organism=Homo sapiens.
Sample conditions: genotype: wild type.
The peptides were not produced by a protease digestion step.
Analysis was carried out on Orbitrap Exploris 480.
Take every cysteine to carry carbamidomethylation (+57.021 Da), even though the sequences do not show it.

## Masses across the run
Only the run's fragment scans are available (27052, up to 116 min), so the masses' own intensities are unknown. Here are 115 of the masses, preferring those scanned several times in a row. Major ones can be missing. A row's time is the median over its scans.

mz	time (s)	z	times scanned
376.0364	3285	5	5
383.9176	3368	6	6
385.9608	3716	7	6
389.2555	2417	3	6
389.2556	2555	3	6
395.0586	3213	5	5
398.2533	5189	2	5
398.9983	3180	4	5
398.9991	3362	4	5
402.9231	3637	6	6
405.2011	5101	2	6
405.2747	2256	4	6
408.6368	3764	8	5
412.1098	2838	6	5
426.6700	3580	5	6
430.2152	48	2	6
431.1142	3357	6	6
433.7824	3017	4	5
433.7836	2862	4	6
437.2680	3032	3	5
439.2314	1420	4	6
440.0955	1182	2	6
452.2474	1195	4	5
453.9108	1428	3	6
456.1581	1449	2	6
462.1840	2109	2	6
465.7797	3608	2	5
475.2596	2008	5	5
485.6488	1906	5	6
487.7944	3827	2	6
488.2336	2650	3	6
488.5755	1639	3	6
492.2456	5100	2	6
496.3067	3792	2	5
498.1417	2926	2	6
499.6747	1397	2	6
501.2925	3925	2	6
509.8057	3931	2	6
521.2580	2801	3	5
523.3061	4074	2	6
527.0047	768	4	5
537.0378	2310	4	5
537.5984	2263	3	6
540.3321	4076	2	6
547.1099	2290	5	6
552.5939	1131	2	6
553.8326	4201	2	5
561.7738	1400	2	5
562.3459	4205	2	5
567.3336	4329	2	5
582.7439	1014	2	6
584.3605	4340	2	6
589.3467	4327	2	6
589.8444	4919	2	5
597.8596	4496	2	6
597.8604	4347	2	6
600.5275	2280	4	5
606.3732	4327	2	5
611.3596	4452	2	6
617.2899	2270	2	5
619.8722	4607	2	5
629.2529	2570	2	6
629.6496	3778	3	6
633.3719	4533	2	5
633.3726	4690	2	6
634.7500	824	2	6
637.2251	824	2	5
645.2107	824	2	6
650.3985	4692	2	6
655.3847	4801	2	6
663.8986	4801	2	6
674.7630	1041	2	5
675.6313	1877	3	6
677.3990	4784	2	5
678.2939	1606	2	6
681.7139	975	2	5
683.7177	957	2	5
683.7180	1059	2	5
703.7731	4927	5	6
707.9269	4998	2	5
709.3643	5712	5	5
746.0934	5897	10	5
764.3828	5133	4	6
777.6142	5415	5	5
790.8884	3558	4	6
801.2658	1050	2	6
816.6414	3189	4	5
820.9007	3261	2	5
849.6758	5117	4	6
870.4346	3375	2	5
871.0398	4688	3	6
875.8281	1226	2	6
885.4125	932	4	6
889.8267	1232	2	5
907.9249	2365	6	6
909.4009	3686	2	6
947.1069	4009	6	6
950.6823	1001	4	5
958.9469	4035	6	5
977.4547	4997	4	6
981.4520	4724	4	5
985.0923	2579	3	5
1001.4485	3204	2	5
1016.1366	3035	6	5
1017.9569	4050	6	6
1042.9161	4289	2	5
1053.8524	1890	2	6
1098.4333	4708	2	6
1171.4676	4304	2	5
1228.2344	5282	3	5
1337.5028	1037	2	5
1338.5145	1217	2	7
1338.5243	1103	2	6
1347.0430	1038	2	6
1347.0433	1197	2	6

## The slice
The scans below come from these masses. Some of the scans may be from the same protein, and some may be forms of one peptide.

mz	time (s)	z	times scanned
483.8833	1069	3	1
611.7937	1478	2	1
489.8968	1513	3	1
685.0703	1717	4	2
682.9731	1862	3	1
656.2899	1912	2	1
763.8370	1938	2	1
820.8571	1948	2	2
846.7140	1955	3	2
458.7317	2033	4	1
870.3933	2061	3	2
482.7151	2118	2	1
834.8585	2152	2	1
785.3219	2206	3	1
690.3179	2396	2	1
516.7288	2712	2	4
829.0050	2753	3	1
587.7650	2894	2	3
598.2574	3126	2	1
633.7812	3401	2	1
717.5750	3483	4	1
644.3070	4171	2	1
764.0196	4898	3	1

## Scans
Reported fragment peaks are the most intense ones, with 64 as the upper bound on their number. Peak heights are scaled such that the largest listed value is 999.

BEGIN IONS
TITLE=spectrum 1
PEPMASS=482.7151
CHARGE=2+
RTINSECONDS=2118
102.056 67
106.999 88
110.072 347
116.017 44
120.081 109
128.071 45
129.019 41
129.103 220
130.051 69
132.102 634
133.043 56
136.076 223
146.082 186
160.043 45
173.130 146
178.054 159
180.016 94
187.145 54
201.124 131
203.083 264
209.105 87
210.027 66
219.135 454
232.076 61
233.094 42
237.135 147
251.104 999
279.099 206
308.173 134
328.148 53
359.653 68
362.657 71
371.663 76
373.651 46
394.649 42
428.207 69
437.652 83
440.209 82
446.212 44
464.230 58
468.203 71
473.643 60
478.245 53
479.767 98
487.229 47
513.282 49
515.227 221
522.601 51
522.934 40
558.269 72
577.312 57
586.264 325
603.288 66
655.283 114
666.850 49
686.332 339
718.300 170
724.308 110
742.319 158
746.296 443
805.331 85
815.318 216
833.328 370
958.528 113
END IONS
Match: DYVHACSL
Assignment confidence: 99%
Source protein: Mucin-6 (MUC6, Q6W4X9)
Identified fragments:
  110.072 immonium H
  132.102 y_1
  133.043 immonium C(cam)
  136.076 immonium Y
  201.124 y_2-H2O
  209.105 internal HA
  219.135 y_2
  232.076 internal AC
  237.135 internal VH
  251.104 a_2
  279.099 b_2
  308.173 internal VHA
  373.651 b_6++
  468.203 internal VHAC
  487.229 a_4
  515.227 b_4
  558.269 a_5
  586.264 b_5
  686.332 y_6
  718.300 a_6
  746.296 b_6
  805.331 a_7
  815.318 b_7-H2O
  833.328 b_7

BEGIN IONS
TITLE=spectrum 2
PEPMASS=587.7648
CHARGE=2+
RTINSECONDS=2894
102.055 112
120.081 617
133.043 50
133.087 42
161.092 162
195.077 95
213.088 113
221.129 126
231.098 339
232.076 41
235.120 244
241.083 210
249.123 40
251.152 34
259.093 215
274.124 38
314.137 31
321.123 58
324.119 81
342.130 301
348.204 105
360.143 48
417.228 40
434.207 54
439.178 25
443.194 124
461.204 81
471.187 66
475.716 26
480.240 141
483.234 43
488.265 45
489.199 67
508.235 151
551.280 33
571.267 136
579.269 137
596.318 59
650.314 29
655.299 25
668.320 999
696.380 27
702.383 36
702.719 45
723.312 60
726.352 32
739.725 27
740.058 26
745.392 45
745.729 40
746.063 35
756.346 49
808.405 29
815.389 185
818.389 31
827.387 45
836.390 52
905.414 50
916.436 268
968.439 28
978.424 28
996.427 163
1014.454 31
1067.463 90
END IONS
Match: EETFPHICAA
Assignment confidence: 99%
Source protein: Mucin-6 (MUC6, Q6W4X9)
Identified fragments:
  102.055 a_1
  120.081 immonium F
  133.043 immonium C(cam)
  161.092 y_2
  221.129 internal TF-CO
  231.098 a_2
  232.076 internal CA
  235.120 internal PH
  241.083 b_2-H2O
  249.123 internal TF
  251.152 internal HI
  259.093 b_2
  274.124 internal IC
  321.123 y_3
  342.130 b_3-H2O
  348.204 internal PHI
  360.143 b_3
  434.207 y_4
  483.234 internal TFPH
  489.199 b_4-H2O
  508.235 internal PHIC
  571.267 y_5
  579.269 internal PHICA
  668.320 y_6
  723.312 b_6-H2O
  815.389 y_7
  836.390 b_7-H2O
  916.436 y_8
  996.427 b_8-H2O
  1067.463 b_9-H2O

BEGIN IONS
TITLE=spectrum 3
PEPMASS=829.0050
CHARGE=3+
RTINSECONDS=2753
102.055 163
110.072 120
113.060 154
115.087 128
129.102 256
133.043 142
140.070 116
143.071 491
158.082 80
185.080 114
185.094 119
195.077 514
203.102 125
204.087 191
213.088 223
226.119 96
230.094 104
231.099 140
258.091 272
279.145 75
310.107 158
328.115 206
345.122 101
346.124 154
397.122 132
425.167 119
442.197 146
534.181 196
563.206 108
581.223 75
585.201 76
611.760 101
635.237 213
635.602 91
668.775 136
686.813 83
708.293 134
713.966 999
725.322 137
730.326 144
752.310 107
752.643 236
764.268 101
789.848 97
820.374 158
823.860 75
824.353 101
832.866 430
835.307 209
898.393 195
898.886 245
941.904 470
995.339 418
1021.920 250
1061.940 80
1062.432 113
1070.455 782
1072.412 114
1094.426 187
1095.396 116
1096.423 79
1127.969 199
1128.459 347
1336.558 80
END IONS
Match: ETDPCSMSQLNKVCAETHCSM
Assignment confidence: 99%
Source protein: Mucin-6 (MUC6, Q6W4X9)
Identified fragments:
  102.055 a_1
  110.072 immonium H
  133.043 immonium C(cam)
  203.102 a_2
  213.088 b_2-H2O
  231.099 b_2
  258.091 internal PC
  328.115 b_3-H2O
  345.122 internal PCS
  346.124 b_3
  397.122 y_3
  425.167 b_4-H2O
  534.181 y_4
  585.201 b_5-H2O
  611.760 y_10++
  635.237 y_5
  668.775 y_11++
  713.966 y_18+++
  725.322 y_12++
  752.310 y_19+++
  752.643 y_19+++ iso1
  764.268 y_6
  823.860 y_14-H2O++
  824.353 y_14-NH3++
  832.866 y_14++
  835.307 y_7
  898.393 y_15++
  941.904 y_16++
  995.339 y_8
  1021.920 y_17++
  1061.940 y_18-NH3++
  1070.455 y_18++
  1094.426 y_9
  1127.969 y_19++
  1336.558 y_11

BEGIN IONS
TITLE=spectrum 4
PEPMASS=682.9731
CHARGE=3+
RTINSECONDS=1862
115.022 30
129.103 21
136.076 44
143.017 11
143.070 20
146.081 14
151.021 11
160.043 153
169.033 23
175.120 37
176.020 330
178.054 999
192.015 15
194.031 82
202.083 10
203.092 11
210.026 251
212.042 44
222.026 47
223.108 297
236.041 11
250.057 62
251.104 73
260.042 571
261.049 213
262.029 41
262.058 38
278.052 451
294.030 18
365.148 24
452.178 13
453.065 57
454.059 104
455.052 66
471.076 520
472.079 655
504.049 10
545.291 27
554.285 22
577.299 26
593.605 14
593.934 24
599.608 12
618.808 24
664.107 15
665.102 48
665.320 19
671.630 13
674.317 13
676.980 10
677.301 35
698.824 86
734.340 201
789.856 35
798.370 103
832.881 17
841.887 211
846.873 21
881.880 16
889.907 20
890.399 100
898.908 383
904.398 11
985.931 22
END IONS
Match: SYNSQACERTCLSLSDR
Assignment confidence: 99%
Source protein: Mucin-6 (MUC6, Q6W4X9)
Identified fragments:
  136.076 immonium Y
  175.120 y_1
  223.108 a_2
  251.104 b_2
  365.148 b_3
  452.178 b_4
  554.285 y_9++
  577.299 y_5
  599.608 y_15+++
  618.808 y_10++
  677.301 precursor-NH3+++
  698.824 y_11++
  734.340 y_12++
  789.856 y_13-NH3++
  798.370 y_13++
  832.881 y_14-H2O++
  841.887 y_14++
  889.907 y_15-H2O++
  890.399 y_15-NH3++
  898.908 y_15++

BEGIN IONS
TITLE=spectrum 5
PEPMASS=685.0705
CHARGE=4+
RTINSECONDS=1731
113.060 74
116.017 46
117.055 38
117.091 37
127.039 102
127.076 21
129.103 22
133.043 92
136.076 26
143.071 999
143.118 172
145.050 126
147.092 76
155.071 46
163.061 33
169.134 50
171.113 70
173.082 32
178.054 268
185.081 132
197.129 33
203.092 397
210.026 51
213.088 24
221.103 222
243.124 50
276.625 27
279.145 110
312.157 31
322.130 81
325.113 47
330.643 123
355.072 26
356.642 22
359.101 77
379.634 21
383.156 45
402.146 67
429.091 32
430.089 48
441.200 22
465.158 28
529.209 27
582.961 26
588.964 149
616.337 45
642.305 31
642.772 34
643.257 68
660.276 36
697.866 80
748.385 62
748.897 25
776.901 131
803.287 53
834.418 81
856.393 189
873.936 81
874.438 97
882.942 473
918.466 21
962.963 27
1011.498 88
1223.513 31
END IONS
Match: AVPVDGCNCPDGTYLNQKGECVRK
Assignment confidence: 90%
Source protein: Mucin-6 (MUC6, Q6W4X9)
Identified fragments:
  129.103 y_1-H2O
  133.043 immonium C(cam)
  136.076 immonium Y
  143.118 a_2
  171.113 b_2
  312.157 internal PVD
  529.209 internal PVDGC
  588.964 y_15+++
  616.337 y_10++
  642.305 y_16+++
  643.257 internal PVDGCN
  697.866 y_11++
  748.385 y_6
  776.901 y_13++
  834.418 y_14++
  856.393 y_22+++
  873.936 y_15-H2O++
  874.438 y_15-NH3++
  882.942 y_15++
  962.963 y_16++

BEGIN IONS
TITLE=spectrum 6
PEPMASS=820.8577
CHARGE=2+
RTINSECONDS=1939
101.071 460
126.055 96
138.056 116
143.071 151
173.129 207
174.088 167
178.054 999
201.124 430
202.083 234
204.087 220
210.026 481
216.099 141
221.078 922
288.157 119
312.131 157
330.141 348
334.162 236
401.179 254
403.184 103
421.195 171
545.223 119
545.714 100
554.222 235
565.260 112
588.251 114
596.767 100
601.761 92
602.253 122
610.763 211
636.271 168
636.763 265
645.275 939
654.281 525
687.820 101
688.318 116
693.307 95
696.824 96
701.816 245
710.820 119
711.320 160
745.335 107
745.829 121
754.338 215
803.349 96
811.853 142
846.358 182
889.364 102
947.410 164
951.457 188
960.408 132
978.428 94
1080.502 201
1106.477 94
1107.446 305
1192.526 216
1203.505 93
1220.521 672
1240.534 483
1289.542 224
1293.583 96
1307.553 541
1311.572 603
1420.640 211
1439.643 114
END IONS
Match: NSQACERTCLSLSD
Assignment confidence: 99%
Source protein: Mucin-6 (MUC6, Q6W4X9)
Identified fragments:
  101.071 immonium Q
  173.129 internal LS-CO
  174.088 a_2
  201.124 internal LS
  202.083 b_2
  216.099 internal SQ
  221.078 y_2
  288.157 internal SLS
  312.131 b_3-H2O
  330.141 b_3
  334.162 y_3
  401.179 b_4
  403.184 y_4-H2O
  421.195 y_4
  554.222 b_9++
  601.761 b_10-H2O++
  602.253 b_10-NH3++
  610.763 b_10++
  645.275 b_11-H2O++
  654.281 b_11++
  701.816 b_12-H2O++
  710.820 b_12++
  711.320 y_12-H2O++
  745.335 b_13-H2O++
  745.829 b_13-NH3++
  754.338 b_13++
  811.853 precursor-H2O++
  846.358 b_7
  947.410 b_8
  951.457 y_8
  1080.502 y_9
  1192.526 a_10
  1220.521 b_10
  1240.534 y_10
  1289.542 b_11-H2O
  1307.553 b_11
  1311.572 y_11
  1420.640 b_12
  1439.643 y_12

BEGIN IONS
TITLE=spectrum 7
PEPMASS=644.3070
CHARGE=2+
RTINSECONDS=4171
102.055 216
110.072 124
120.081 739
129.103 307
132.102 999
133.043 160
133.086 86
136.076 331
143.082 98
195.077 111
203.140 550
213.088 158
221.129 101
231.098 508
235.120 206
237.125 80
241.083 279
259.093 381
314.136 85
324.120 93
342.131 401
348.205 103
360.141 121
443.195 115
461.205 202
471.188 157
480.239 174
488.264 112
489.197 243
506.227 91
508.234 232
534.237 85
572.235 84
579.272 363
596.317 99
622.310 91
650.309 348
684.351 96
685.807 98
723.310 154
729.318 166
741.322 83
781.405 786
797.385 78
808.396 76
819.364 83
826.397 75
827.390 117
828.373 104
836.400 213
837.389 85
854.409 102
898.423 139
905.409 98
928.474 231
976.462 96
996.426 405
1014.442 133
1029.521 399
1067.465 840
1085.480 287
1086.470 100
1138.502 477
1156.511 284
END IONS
Relative to scan 2, the neutral mass is about 113.08 Da heavier. Recurring here: that scan's b_2 and b_3. Shifted by that mass: that scan's y_5 to 684.351 (y_6 here), y_6 to 781.405 (y_7 here), y_7 to 928.474 (y_8 here), y_8 to 1029.521 (y_9 here).
Match: EETFPHICAAL
Assignment confidence: 99%
Source protein: Mucin-6 (MUC6, Q6W4X9)
Identified fragments:
  102.055 a_1
  110.072 immonium H
  120.081 immonium F
  132.102 y_1
  133.043 immonium C(cam)
  143.082 internal AA
  203.140 y_2
  231.098 a_2
  235.120 internal PH
  241.083 b_2-H2O
  259.093 b_2
  342.131 b_3-H2O
  348.205 internal PHI
  360.141 b_3
  489.197 b_4-H2O
  508.234 internal PHIC
  534.237 b_9-H2O++
  579.272 internal PHICA
  650.309 internal PHICAA
  684.351 y_6
  723.310 b_6-H2O
  741.322 b_6
  781.405 y_7
  836.400 b_7-H2O
  854.409 b_7
  928.474 y_8
  996.426 b_8-H2O
  1014.442 b_8
  1029.521 y_9
  1067.465 b_9-H2O
  1085.480 b_9
  1138.502 b_10-H2O
  1156.511 b_10

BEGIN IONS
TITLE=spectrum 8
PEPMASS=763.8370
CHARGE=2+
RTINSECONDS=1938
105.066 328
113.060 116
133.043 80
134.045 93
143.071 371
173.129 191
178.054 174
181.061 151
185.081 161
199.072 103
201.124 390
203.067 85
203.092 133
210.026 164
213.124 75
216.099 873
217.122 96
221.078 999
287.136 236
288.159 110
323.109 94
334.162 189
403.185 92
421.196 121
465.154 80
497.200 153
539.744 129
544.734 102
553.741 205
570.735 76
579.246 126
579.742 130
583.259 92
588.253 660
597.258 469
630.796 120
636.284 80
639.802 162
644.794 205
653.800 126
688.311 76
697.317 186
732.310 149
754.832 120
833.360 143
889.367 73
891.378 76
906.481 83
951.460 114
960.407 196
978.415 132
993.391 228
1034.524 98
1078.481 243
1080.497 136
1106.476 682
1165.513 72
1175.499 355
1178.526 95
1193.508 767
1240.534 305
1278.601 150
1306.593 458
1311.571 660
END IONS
Against scan 6, this peptide measures about 114.04 Da lighter. The peaks in common include that scan's y_2, y_3, y_4, y_8, y_9, y_10 and y_11. Moved by the same mass, divided by the ion's charge: that scan's b_3 to 216.099 (b_2 here), b_4 to 287.136 (b_3 here), b_7 to 732.310 (b_6 here), b_8 to 833.360 (b_7 here), b_9++ to 497.200 (b_8++ here).
Match: SQACERTCLSLSD
Assignment confidence: 99%
Source protein: Mucin-6 (MUC6, Q6W4X9)
Identified fragments:
  133.043 immonium C(cam)
  134.045 y_1
  173.129 internal LS-CO
  199.072 b_2-NH3
  201.124 internal LS
  203.067 y_2-H2O
  216.099 b_2
  221.078 y_2
  287.136 b_3
  288.159 internal SLS
  334.162 y_3
  403.185 y_4-H2O
  421.196 y_4
  497.200 b_8++
  544.734 b_9-H2O++
  553.741 b_9++
  588.253 b_10-H2O++
  597.258 b_10++
  644.794 b_11-H2O++
  653.800 b_11++
  688.311 b_12-H2O++
  697.317 b_12++
  732.310 b_6
  754.832 precursor-H2O++
  833.360 b_7
  951.460 y_8
  993.391 b_8
  1078.481 a_9
  1080.497 y_9
  1106.476 b_9
  1165.513 a_10
  1175.499 b_10-H2O
  1193.508 b_10
  1240.534 y_10
  1278.601 a_11
  1306.593 b_11
  1311.571 y_11

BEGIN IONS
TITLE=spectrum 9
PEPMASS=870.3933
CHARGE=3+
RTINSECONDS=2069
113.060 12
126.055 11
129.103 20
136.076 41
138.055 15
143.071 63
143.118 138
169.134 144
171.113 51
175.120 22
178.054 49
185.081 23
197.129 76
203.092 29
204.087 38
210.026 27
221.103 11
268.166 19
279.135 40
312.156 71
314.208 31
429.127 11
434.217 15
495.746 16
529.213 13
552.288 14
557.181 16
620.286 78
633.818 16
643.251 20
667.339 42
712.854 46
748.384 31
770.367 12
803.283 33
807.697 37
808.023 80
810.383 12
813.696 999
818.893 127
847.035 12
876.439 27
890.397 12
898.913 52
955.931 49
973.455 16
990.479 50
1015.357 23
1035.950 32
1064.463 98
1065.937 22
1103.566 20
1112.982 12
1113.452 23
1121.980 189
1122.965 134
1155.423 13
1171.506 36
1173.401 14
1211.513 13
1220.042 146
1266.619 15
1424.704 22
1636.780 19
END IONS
Against scan 5, this peptide measures about 128.09 Da lighter. Shared peaks include scan 5's b_2. Shifted by that mass, divided by the ion's charge: scan 5's y_6 to 620.286 (y_5 here), y_10++ to 552.288 (y_9++ here), y_11++ to 633.818 (y_10++ here), y_13++ to 712.854 (y_12++ here), y_14++ to 770.367 (y_13++ here).
Match: AVPVDGCNCPDGTYLNQKGECVR
Assignment confidence: 99%
Source protein: Mucin-6 (MUC6, Q6W4X9)
Identified fragments:
  136.076 immonium Y
  143.118 a_2
  169.134 internal VP-CO
  171.113 b_2
  175.120 y_1
  197.129 internal VP
  268.166 b_3
  312.156 internal PVD
  434.217 y_3
  495.746 y_8++
  529.213 internal PVDGC
  552.288 y_9++
  620.286 y_5
  633.818 y_10++
  643.251 internal PVDGCN
  712.854 y_12++
  748.384 y_6
  770.367 y_13++
  810.383 y_14-NH3++
  813.696 y_21+++
  818.893 y_14++
  876.439 y_7
  890.397 y_15-NH3++
  898.913 y_15++
  955.931 y_16++
  973.455 y_8-NH3
  990.479 y_8
  1035.950 y_17++
  1064.463 y_18++
  1103.566 y_9
  1113.452 y_19-NH3++
  1121.980 y_19++
  1171.506 y_20++
  1211.513 y_21-NH3++
  1220.042 y_21++
  1266.619 y_10
  1424.704 y_12
  1636.780 y_14

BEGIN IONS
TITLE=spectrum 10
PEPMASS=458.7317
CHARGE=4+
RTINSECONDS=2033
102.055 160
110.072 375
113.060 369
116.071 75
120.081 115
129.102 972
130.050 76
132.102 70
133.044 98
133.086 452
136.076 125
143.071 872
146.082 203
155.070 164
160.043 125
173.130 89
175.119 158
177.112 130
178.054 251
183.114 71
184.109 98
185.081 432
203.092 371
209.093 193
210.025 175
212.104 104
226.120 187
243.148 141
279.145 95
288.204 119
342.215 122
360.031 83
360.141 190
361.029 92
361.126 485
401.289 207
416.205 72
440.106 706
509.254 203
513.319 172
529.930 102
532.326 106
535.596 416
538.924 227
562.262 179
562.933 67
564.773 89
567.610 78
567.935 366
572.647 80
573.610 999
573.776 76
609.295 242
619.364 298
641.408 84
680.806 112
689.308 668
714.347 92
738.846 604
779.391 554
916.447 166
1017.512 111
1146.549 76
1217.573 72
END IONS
Match: LNKVCAETHCSMLLR
Assignment confidence: 99%
Source protein: Mucin-6 (MUC6, Q6W4X9)
Identified fragments:
  102.055 immonium E
  110.072 immonium H
  133.044 immonium C(cam)
  175.119 y_1
  288.204 y_2
  342.215 internal NKV
  401.289 y_3
  509.254 y_8++
  532.326 y_4
  535.596 y_13+++
  564.773 y_9-H2O++
  573.610 y_14+++
  573.776 y_9++
  609.295 y_10++
  619.364 y_5
  680.806 y_11-NH3++
  689.308 y_11++
  738.846 y_12++
  779.391 y_6
  916.447 b_8
  1017.512 y_8
  1146.549 y_9
  1217.573 y_10

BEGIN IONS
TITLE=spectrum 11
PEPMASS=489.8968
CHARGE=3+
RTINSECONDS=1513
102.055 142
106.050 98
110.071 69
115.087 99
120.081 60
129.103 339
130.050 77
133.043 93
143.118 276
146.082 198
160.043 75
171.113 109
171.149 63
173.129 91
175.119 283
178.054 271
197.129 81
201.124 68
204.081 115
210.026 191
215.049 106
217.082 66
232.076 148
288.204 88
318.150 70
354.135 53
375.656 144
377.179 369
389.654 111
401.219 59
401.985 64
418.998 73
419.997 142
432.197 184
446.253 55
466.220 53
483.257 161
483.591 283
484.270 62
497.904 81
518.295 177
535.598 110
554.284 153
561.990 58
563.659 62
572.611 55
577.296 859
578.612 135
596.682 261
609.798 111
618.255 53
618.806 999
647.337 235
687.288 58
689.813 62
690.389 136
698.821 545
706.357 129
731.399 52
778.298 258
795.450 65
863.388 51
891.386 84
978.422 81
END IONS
Against scan 4, this peptide measures about 579.23 Da lighter. The peaks in common include that scan's y_1, y_5, y_9++, y_10++ and y_11++.
Match: ACERTCLSLSDR
Assignment confidence: 99%
Source protein: Mucin-6 (MUC6, Q6W4X9)
Identified fragments:
  102.055 immonium E
  133.043 immonium C(cam)
  173.129 internal LS-CO
  175.119 y_1
  201.124 internal LS
  204.081 a_2
  232.076 b_2
  377.179 y_3
  389.654 b_6++
  466.220 y_11+++
  554.284 y_9++
  577.296 y_5
  609.798 y_10-H2O++
  618.806 y_10++
  689.813 y_11-H2O++
  698.821 y_11++
  778.298 b_6
  863.388 a_7
  891.386 b_7
  978.422 b_8

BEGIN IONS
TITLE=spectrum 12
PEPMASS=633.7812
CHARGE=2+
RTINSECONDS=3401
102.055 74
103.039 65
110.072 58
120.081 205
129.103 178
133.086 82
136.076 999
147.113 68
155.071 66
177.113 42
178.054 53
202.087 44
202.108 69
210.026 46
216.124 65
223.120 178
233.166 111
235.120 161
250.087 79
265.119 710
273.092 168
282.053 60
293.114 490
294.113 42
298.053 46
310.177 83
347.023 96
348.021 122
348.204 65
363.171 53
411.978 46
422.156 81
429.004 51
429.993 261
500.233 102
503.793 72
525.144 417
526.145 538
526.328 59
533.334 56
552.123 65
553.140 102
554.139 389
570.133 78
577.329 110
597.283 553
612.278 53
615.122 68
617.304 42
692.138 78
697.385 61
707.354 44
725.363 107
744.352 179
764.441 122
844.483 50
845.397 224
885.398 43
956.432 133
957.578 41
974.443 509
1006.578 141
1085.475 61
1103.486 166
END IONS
Match: YEETFPHICA
Assignment confidence: 99%
Source protein: Mucin-6 (MUC6, Q6W4X9)
Identified fragments:
  102.055 immonium E
  110.072 immonium H
  120.081 immonium F
  136.076 immonium Y
  235.120 internal PH
  250.087 y_2
  265.119 a_2
  293.114 b_2
  348.204 internal PHI
  363.171 y_3
  422.156 b_3
  500.233 y_4
  597.283 y_5
  744.352 y_6
  845.397 y_7
  956.432 y_8-H2O
  974.443 y_8
  1085.475 y_9-H2O
  1103.486 y_9

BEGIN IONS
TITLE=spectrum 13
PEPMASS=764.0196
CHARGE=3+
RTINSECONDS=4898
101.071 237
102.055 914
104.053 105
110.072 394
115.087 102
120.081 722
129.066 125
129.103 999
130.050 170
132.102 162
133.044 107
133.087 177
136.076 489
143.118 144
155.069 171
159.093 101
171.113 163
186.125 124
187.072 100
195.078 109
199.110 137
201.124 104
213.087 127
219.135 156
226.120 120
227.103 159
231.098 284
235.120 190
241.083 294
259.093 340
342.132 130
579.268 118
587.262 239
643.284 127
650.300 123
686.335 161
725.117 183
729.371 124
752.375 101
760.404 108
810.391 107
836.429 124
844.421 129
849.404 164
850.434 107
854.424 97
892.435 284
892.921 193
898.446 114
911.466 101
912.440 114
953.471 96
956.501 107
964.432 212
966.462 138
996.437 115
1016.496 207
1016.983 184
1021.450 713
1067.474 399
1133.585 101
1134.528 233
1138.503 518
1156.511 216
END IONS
Compared with scan 7, this peptide measures about 1002.44 Da heavier. Shared peaks include scan 7's b_2, b_10 and y_1.
Match: EETFPHICAALGDYVHACSL
Assignment confidence: 90%
Source protein: Mucin-6 (MUC6, Q6W4X9)
Identified fragments:
  102.055 a_1
  110.072 immonium H
  120.081 immonium F
  132.102 y_1
  133.044 immonium C(cam)
  136.076 immonium Y
  143.118 internal LG-CO
  171.113 internal LG
  201.124 y_2-H2O
  219.135 y_2
  231.098 a_2
  235.120 internal PH
  241.083 b_2-H2O
  259.093 b_2
  342.132 b_3-H2O
  587.262 y_5
  686.335 y_6
  849.404 y_7
  964.432 y_8
  996.437 b_8-H2O
  1021.450 y_9
  1067.474 b_9-H2O
  1134.528 y_10
  1138.503 b_10-H2O
  1156.511 b_10

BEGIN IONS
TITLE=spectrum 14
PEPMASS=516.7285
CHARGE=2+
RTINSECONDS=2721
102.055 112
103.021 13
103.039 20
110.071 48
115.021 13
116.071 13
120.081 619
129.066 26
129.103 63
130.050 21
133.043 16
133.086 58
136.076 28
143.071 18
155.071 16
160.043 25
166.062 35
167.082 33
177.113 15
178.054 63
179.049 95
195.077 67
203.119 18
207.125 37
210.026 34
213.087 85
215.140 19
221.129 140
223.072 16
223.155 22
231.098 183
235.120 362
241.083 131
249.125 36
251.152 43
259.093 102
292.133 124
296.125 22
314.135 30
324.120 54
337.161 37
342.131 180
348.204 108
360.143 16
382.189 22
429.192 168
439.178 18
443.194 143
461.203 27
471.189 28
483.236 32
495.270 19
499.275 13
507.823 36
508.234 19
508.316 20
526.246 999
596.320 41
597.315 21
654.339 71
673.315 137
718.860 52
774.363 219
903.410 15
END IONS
Relative to scan 2, the neutral mass is about 142.07 Da lighter. Recurring here: scan 2's b_2 and b_3. Shifted by that mass: that scan's y_3 to 179.049 (y_1 here), y_4 to 292.133 (y_2 here), y_5 to 429.192 (y_3 here), y_6 to 526.246 (y_4 here), y_7 to 673.315 (y_5 here).
Match: EETFPHIC
Assignment confidence: 99%
Source protein: Mucin-6 (MUC6, Q6W4X9)
Identified fragments:
  102.055 a_1
  110.071 immonium H
  120.081 immonium F
  133.043 immonium C(cam)
  179.049 y_1
  207.125 internal PH-CO
  221.129 internal TF-CO
  223.155 internal HI-CO
  231.098 a_2
  235.120 internal PH
  241.083 b_2-H2O
  249.125 internal TF
  251.152 internal HI
  259.093 b_2
  292.133 y_2
  337.161 y_5++
  342.131 b_3-H2O
  348.204 internal PHI
  360.143 b_3
  382.189 internal FPH
  429.192 y_3
  483.236 internal TFPH
  495.270 internal FPHI
  508.234 y_4-H2O
  526.246 y_4
  673.315 y_5
  774.363 y_6
  903.410 y_7

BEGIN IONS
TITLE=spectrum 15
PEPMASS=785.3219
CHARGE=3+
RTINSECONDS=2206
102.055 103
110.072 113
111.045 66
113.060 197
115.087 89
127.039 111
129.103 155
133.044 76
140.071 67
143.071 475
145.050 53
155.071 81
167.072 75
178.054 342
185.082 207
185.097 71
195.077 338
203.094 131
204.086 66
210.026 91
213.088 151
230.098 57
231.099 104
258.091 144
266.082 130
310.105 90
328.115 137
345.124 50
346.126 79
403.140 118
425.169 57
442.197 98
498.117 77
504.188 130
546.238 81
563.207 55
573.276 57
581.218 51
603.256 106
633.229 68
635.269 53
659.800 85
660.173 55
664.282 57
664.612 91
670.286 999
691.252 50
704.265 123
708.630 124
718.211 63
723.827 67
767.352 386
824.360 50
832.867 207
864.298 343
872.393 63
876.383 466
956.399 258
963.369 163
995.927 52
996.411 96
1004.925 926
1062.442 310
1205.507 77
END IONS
Against scan 3, the neutral mass is about 131.05 Da lighter. The peaks in common include that scan's b_2 and b_3. Moved by the same mass: scan 3's y_4 to 403.140 (y_3 here), y_5 to 504.188 (y_4 here), y_6 to 633.229 (y_5 here), y_7 to 704.265 (y_6 here), y_8 to 864.298 (y_7 here).
Match: ETDPCSMSQLNKVCAETHCS
Assignment confidence: 99%
Source protein: Mucin-6 (MUC6, Q6W4X9)
Identified fragments:
  102.055 a_1
  110.072 immonium H
  133.044 immonium C(cam)
  213.088 b_2-H2O
  230.098 internal PC-CO
  231.099 b_2
  258.091 internal PC
  266.082 y_2
  328.115 b_3-H2O
  345.124 internal PCS
  346.126 b_3
  403.140 y_3
  425.169 b_4-H2O
  504.188 y_4
  546.238 y_9++
  603.256 y_10++
  633.229 y_5
  659.800 y_11++
  670.286 y_17+++
  691.252 internal PCSMSQ
  704.265 y_6
  708.630 y_18+++
  723.827 y_12++
  767.352 y_13++
  824.360 y_14-NH3++
  832.867 y_14++
  864.298 y_7
  876.383 y_15++
  956.399 y_16++
  963.369 y_8
  995.927 y_17-H2O++
  996.411 y_17-NH3++
  1004.925 y_17++
  1062.442 y_18++
  1205.507 y_10

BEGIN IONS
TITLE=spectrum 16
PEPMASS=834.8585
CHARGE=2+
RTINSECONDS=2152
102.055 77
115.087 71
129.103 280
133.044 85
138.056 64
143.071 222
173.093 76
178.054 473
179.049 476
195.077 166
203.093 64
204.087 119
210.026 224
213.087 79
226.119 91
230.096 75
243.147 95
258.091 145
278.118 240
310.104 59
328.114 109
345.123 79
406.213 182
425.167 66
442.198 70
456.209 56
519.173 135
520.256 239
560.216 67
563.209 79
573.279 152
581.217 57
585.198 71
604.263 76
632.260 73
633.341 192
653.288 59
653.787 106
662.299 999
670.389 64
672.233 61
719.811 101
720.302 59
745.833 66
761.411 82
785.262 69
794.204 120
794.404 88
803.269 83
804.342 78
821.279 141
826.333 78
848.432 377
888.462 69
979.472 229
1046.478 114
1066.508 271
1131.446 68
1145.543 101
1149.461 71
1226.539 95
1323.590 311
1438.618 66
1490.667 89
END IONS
Compared with scan 15, this peptide measures about 685.24 Da lighter. Moved by the same mass, divided by the ion's charge: that scan's y_10 to 520.256 (y_4 here), y_17++ to 662.299 (y_11++ here), y_18++ to 719.811 (y_12++ here).
Match: ETDPCSMSQLNKVC
Assignment confidence: 99%
Source protein: Mucin-6 (MUC6, Q6W4X9)
Identified fragments:
  102.055 a_1
  133.044 immonium C(cam)
  179.049 y_1
  213.087 b_2-H2O
  230.096 internal PC-CO
  243.147 internal NK
  258.091 internal PC
  278.118 y_2
  328.114 b_3-H2O
  345.123 internal PCS
  406.213 y_3
  425.167 b_4-H2O
  520.256 y_4
  585.198 b_5-H2O
  633.341 y_5
  653.288 y_11-H2O++
  653.787 y_11-NH3++
  662.299 y_11++
  672.233 b_6-H2O
  719.811 y_12++
  745.833 b_13++
  803.269 b_7-H2O
  821.279 b_7
  848.432 y_7
  979.472 y_8
  1066.508 y_9
  1131.446 b_10-H2O
  1149.461 b_10
  1226.539 y_10
  1323.590 y_11
  1438.618 y_12
  1490.667 b_13

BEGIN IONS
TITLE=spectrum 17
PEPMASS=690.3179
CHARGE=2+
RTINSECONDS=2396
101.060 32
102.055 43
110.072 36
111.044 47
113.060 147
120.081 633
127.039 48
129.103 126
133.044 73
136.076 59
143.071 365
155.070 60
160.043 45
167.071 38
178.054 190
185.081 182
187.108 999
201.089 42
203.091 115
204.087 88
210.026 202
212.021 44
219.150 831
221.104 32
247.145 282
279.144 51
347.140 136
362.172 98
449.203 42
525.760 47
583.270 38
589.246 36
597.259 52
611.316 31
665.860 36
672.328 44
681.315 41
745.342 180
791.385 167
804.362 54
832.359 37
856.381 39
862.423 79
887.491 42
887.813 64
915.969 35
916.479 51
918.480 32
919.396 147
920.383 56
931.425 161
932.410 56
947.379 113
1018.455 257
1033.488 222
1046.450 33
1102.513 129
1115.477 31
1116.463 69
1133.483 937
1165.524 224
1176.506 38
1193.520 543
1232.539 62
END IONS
Match: FVDSWRAGNCPA
Assignment confidence: 99%
Source protein: Mucin-6 (MUC6, Q6W4X9)
Identified fragments:
  120.081 immonium F
  133.044 immonium C(cam)
  187.108 y_2
  219.150 a_2
  247.145 b_2
  347.140 y_3
  362.172 b_3
  449.203 b_4
  589.246 y_6
  597.259 b_10++
  745.342 y_7
  791.385 b_6
  862.423 b_7
  931.425 y_8
  1018.455 y_9
  1033.488 b_9
  1115.477 y_10-H2O
  1116.463 y_10-NH3
  1133.483 y_10
  1165.524 a_10
  1193.520 b_10

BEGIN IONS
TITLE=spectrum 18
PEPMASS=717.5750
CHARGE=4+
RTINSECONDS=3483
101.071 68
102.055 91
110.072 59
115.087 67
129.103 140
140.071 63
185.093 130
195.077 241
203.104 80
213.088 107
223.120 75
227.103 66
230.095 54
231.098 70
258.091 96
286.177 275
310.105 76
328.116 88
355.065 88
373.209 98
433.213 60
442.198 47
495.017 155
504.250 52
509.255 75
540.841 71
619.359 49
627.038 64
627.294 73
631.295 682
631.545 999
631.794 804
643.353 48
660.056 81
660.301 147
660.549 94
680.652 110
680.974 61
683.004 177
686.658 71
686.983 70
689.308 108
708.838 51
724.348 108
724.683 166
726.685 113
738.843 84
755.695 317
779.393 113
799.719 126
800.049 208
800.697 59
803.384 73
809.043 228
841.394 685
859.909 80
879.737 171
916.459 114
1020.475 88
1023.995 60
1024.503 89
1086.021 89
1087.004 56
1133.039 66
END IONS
Against scan 3, this peptide measures about 382.28 Da heavier. The peaks in common include that scan's b_2. Shifted by that mass, divided by the ion's charge: that scan's y_3 to 779.393 (y_6 here), y_4 to 916.459 (y_7 here), y_11++ to 859.909 (y_14++ here), y_14++ to 1023.995 (y_17++ here), y_16++ to 1133.039 (y_19++ here).
Match: ETDPCSMSQLNKVCAETHCSMLLR
Assignment confidence: 99%
Source protein: Mucin-6 (MUC6, Q6W4X9)
Identified fragments:
  101.071 immonium Q
  102.055 a_1
  110.072 immonium H
  203.104 a_2
  213.088 b_2-H2O
  231.098 b_2
  328.116 b_3-H2O
  509.255 y_8++
  619.359 y_5
  631.295 y_21++++
  631.545 y_21++++ iso1
  631.794 y_21++++ iso2
  683.004 y_17+++
  689.308 y_11++
  726.685 y_18+++
  738.843 y_12++
  755.695 y_19+++
  779.393 y_6
  809.043 y_20+++
  841.394 y_21+++
  859.909 y_14++
  879.737 y_22+++
  916.459 y_7
  1023.995 y_17++
  1024.503 y_17++ iso1
  1133.039 y_19++

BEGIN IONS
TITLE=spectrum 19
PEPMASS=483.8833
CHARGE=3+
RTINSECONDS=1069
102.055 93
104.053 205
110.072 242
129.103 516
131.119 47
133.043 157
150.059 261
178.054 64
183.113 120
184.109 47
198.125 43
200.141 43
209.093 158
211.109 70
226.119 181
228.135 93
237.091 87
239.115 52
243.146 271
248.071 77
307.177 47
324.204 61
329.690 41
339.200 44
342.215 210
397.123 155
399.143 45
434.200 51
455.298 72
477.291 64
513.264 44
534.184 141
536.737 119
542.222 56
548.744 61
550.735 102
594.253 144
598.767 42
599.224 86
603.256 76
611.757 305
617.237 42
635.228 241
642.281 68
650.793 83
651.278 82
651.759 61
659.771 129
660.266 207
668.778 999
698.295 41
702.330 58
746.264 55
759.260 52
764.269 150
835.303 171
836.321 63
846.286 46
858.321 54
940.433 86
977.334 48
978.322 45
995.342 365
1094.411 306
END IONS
Compared with scan 10, this peptide measures about 382.27 Da lighter. Shifted by that mass: scan 10's y_4 to 150.059 (y_1 here), y_5 to 237.091 (y_2 here), y_6 to 397.123 (y_3 here), y_8 to 635.228 (y_5 here), y_9 to 764.269 (y_6 here).
Match: LNKVCAETHCSM
Assignment confidence: 99%
Source protein: Mucin-6 (MUC6, Q6W4X9)
Identified fragments:
  102.055 immonium E
  104.053 immonium M
  110.072 immonium H
  133.043 immonium C(cam)
  150.059 y_1
  200.141 a_2
  211.109 b_2-NH3
  228.135 b_2
  237.091 y_2
  239.115 internal TH
  243.146 internal NK
  248.071 internal CS
  339.200 b_3-NH3
  342.215 internal NKV
  397.123 y_3
  399.143 internal THC
  455.298 b_4
  534.184 y_4
  598.767 b_10-NH3++
  611.757 y_10++
  635.228 y_5
  642.281 b_11-NH3++
  650.793 b_11++
  659.771 y_11-H2O++
  660.266 y_11-NH3++
  668.778 y_11++
  746.264 y_6-H2O
  764.269 y_6
  835.303 y_7
  977.334 y_8-H2O
  995.342 y_8
  1094.411 y_9

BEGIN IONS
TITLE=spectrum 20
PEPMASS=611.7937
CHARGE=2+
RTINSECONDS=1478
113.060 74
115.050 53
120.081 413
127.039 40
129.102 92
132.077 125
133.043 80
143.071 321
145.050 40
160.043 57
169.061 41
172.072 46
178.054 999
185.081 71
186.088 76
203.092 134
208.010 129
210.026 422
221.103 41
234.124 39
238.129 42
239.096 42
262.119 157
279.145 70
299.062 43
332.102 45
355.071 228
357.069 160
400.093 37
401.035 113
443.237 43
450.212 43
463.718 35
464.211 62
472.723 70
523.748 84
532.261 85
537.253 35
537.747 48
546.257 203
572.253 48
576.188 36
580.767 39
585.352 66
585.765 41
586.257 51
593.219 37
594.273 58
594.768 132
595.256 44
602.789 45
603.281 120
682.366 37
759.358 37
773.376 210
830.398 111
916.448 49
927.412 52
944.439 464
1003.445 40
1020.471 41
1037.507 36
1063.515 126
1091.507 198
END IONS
Match: GQTRGLCGNFN-(-0.98)
Assignment confidence: 99%
Source protein: Mucin-6 (MUC6, Q6W4X9)
Identified fragments:
  115.050 y_1-NH3
  120.081 immonium F
  132.077 y_1
  133.043 immonium C(cam)
  169.061 b_2-NH3
  186.088 b_2
  262.119 y_2-NH3
  279.145 y_2
  332.102 internal CGN
  443.237 b_4
  450.212 y_4
  463.718 b_9-H2O++
  464.211 b_9-NH3++
  472.723 b_9++
  537.253 b_10-H2O++
  537.747 b_10-NH3++
  546.257 b_10++
  593.219 y_5-NH3
  602.789 precursor-H2O++
  603.281 precursor-NH3++
  773.376 b_7
  830.398 b_8
  916.448 a_9
  927.412 b_9-NH3
  944.439 b_9
  1020.471 y_9-NH3
  1037.507 y_9
  1063.515 a_10
  1091.507 b_10

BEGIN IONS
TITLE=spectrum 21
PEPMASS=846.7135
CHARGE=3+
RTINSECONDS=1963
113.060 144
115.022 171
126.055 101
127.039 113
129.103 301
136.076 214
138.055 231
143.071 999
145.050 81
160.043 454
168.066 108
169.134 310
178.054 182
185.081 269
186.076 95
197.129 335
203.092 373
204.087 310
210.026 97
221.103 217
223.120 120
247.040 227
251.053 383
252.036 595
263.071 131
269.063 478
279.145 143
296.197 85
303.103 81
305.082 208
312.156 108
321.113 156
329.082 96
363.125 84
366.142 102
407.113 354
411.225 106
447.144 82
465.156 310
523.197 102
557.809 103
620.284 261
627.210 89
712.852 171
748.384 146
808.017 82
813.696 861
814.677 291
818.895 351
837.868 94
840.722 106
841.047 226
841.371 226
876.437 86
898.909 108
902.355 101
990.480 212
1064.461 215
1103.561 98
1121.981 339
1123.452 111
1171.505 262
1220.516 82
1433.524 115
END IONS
Compared with scan 9, the neutral mass is about 71.04 Da lighter. Shared peaks include that scan's y_9, y_12++, y_14++, y_15++, y_18++, y_19++, y_20++ and y_21+++. Moved by the same mass: that scan's b_3 to 197.129 (b_2 here).
Match: VPVDGCNCPDGTYLNQKGECVR
Assignment confidence: 99%
Source protein: Mucin-6 (MUC6, Q6W4X9)
Identified fragments:
  136.076 immonium Y
  169.134 a_2
  197.129 b_2
  296.197 b_3
  312.156 internal PVD
  411.225 b_4
  620.284 y_5
  712.852 y_12++
  748.384 y_6
  813.696 y_21+++
  818.895 y_14++
  841.047 precursor-NH3+++
  876.437 y_7
  898.909 y_15++
  902.355 b_8
  990.480 y_8
  1064.461 y_18++
  1103.561 y_9
  1121.981 y_19++
  1171.505 y_20++

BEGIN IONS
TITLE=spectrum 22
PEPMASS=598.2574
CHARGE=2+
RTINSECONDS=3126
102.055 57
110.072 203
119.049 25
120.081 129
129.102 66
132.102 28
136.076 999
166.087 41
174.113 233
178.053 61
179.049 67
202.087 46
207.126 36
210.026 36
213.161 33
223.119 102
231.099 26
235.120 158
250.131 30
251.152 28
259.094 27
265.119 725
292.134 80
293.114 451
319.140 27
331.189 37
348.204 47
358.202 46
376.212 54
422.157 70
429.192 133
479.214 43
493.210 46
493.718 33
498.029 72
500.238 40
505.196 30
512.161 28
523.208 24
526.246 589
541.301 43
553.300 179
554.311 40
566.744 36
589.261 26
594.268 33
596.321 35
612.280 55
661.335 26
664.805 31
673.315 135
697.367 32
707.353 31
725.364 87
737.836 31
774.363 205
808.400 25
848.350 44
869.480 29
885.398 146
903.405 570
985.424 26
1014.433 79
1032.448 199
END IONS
Relative to scan 12, this peptide measures about 71.05 Da lighter. Shared peaks include scan 12's b_2 and b_3. Moved by the same mass: that scan's y_4 to 429.192 (y_3 here), y_5 to 526.246 (y_4 here), y_6 to 673.315 (y_5 here), y_7 to 774.363 (y_6 here), y_8 to 903.405 (y_7 here).
Match: YEETFPHIC
Assignment confidence: 90%
Source protein: Mucin-6 (MUC6, Q6W4X9)
Identified fragments:
  102.055 immonium E
  110.072 immonium H
  120.081 immonium F
  136.076 immonium Y
  179.049 y_1
  207.126 internal PH-CO
  231.099 internal ET
  235.120 internal PH
  251.152 internal HI
  259.094 internal EE
  265.119 a_2
  292.134 y_2
  293.114 b_2
  348.204 internal PHI
  422.157 b_3
  429.192 y_3
  500.238 b_8-H2O++
  505.196 b_4-H2O
  523.208 b_4
  526.246 y_4
  673.315 y_5
  774.363 y_6
  885.398 y_7-H2O
  903.405 y_7
  1014.433 y_8-H2O
  1032.448 y_8

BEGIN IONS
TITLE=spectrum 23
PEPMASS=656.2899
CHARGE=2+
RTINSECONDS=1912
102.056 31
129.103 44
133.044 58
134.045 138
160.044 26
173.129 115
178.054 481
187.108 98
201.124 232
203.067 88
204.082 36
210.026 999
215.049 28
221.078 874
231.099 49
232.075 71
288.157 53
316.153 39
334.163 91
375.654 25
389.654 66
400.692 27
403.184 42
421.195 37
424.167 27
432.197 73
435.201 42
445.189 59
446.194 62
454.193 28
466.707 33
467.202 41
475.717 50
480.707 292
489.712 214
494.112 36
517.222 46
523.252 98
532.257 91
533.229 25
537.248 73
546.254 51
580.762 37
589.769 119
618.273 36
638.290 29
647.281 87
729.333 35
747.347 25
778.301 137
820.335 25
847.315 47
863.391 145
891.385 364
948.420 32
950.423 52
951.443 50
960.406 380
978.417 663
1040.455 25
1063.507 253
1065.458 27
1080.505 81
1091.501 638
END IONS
Against scan 11, this peptide measures about 156.10 Da lighter. Shared peaks include that scan's b_2, b_6, b_6++, b_7 and b_8. Moved by the same mass: that scan's y_3 to 221.078 (y_2 here), y_5 to 421.195 (y_4 here).
Match: ACERTCLSLSD
Assignment confidence: 99%
Source protein: Mucin-6 (MUC6, Q6W4X9)
Identified fragments:
  102.056 immonium E
  133.044 immonium C(cam)
  134.045 y_1
  173.129 internal LS-CO
  201.124 internal LS
  203.067 y_2-H2O
  204.082 a_2
  221.078 y_2
  232.075 b_2
  288.157 internal SLS
  316.153 y_3-H2O
  334.163 y_3
  389.654 b_6++
  403.184 y_4-H2O
  421.195 y_4
  446.194 b_7++
  480.707 b_8-H2O++
  489.712 b_8++
  517.222 b_4
  537.248 b_9-H2O++
  546.254 b_9++
  580.762 b_10-H2O++
  589.769 b_10++
  618.273 b_5
  647.281 precursor-H2O++
  778.301 b_6
  863.391 a_7
  891.385 b_7
  950.423 a_8
  960.406 b_8-H2O
  978.417 b_8
  1063.507 a_9
  1080.505 y_9
  1091.501 b_9

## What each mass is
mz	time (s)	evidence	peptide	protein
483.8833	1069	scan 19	LNKVCAETHCSM	MUC6
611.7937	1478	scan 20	GQTRGLCGNFN-(-0.98)	MUC6
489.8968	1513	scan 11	ACERTCLSLSDR	MUC6
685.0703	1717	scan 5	AVPVDGCNCPDGTYLNQKGECVRK	MUC6
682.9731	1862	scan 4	SYNSQACERTCLSLSDR	MUC6
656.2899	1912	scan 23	ACERTCLSLSD	MUC6
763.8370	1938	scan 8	SQACERTCLSLSD	MUC6
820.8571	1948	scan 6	NSQACERTCLSLSD	MUC6
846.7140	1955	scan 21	VPVDGCNCPDGTYLNQKGECVR	MUC6
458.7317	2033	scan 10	LNKVCAETHCSMLLR	MUC6
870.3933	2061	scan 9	AVPVDGCNCPDGTYLNQKGECVR	MUC6
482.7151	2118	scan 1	DYVHACSL	MUC6
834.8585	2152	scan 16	ETDPCSMSQLNKVC	MUC6
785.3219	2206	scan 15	ETDPCSMSQLNKVCAETHCS	MUC6
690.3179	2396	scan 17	FVDSWRAGNCPA	MUC6
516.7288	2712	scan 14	EETFPHIC	MUC6
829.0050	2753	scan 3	ETDPCSMSQLNKVCAETHCSM	MUC6
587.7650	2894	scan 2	EETFPHICAA	MUC6
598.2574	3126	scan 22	YEETFPHIC	MUC6
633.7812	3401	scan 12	YEETFPHICA	MUC6
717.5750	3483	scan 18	ETDPCSMSQLNKVCAETHCSMLLR	MUC6
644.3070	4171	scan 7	EETFPHICAAL	MUC6
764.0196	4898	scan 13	EETFPHICAALGDYVHACSL	MUC6

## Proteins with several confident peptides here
- Scans 1, 2, 3, 4, 5, 6, 7, 8, 9, 10, 11, 12, 13, 14, 15, 16, 17, 18, 19, 20, 21, 22 and 23: 23 peptides of Mucin-6 (MUC6, Q6W4X9). These scans cover residues 527-537, 558-569, 574-597, 625-645, 671-687 and 695-718 of its 2439 residues.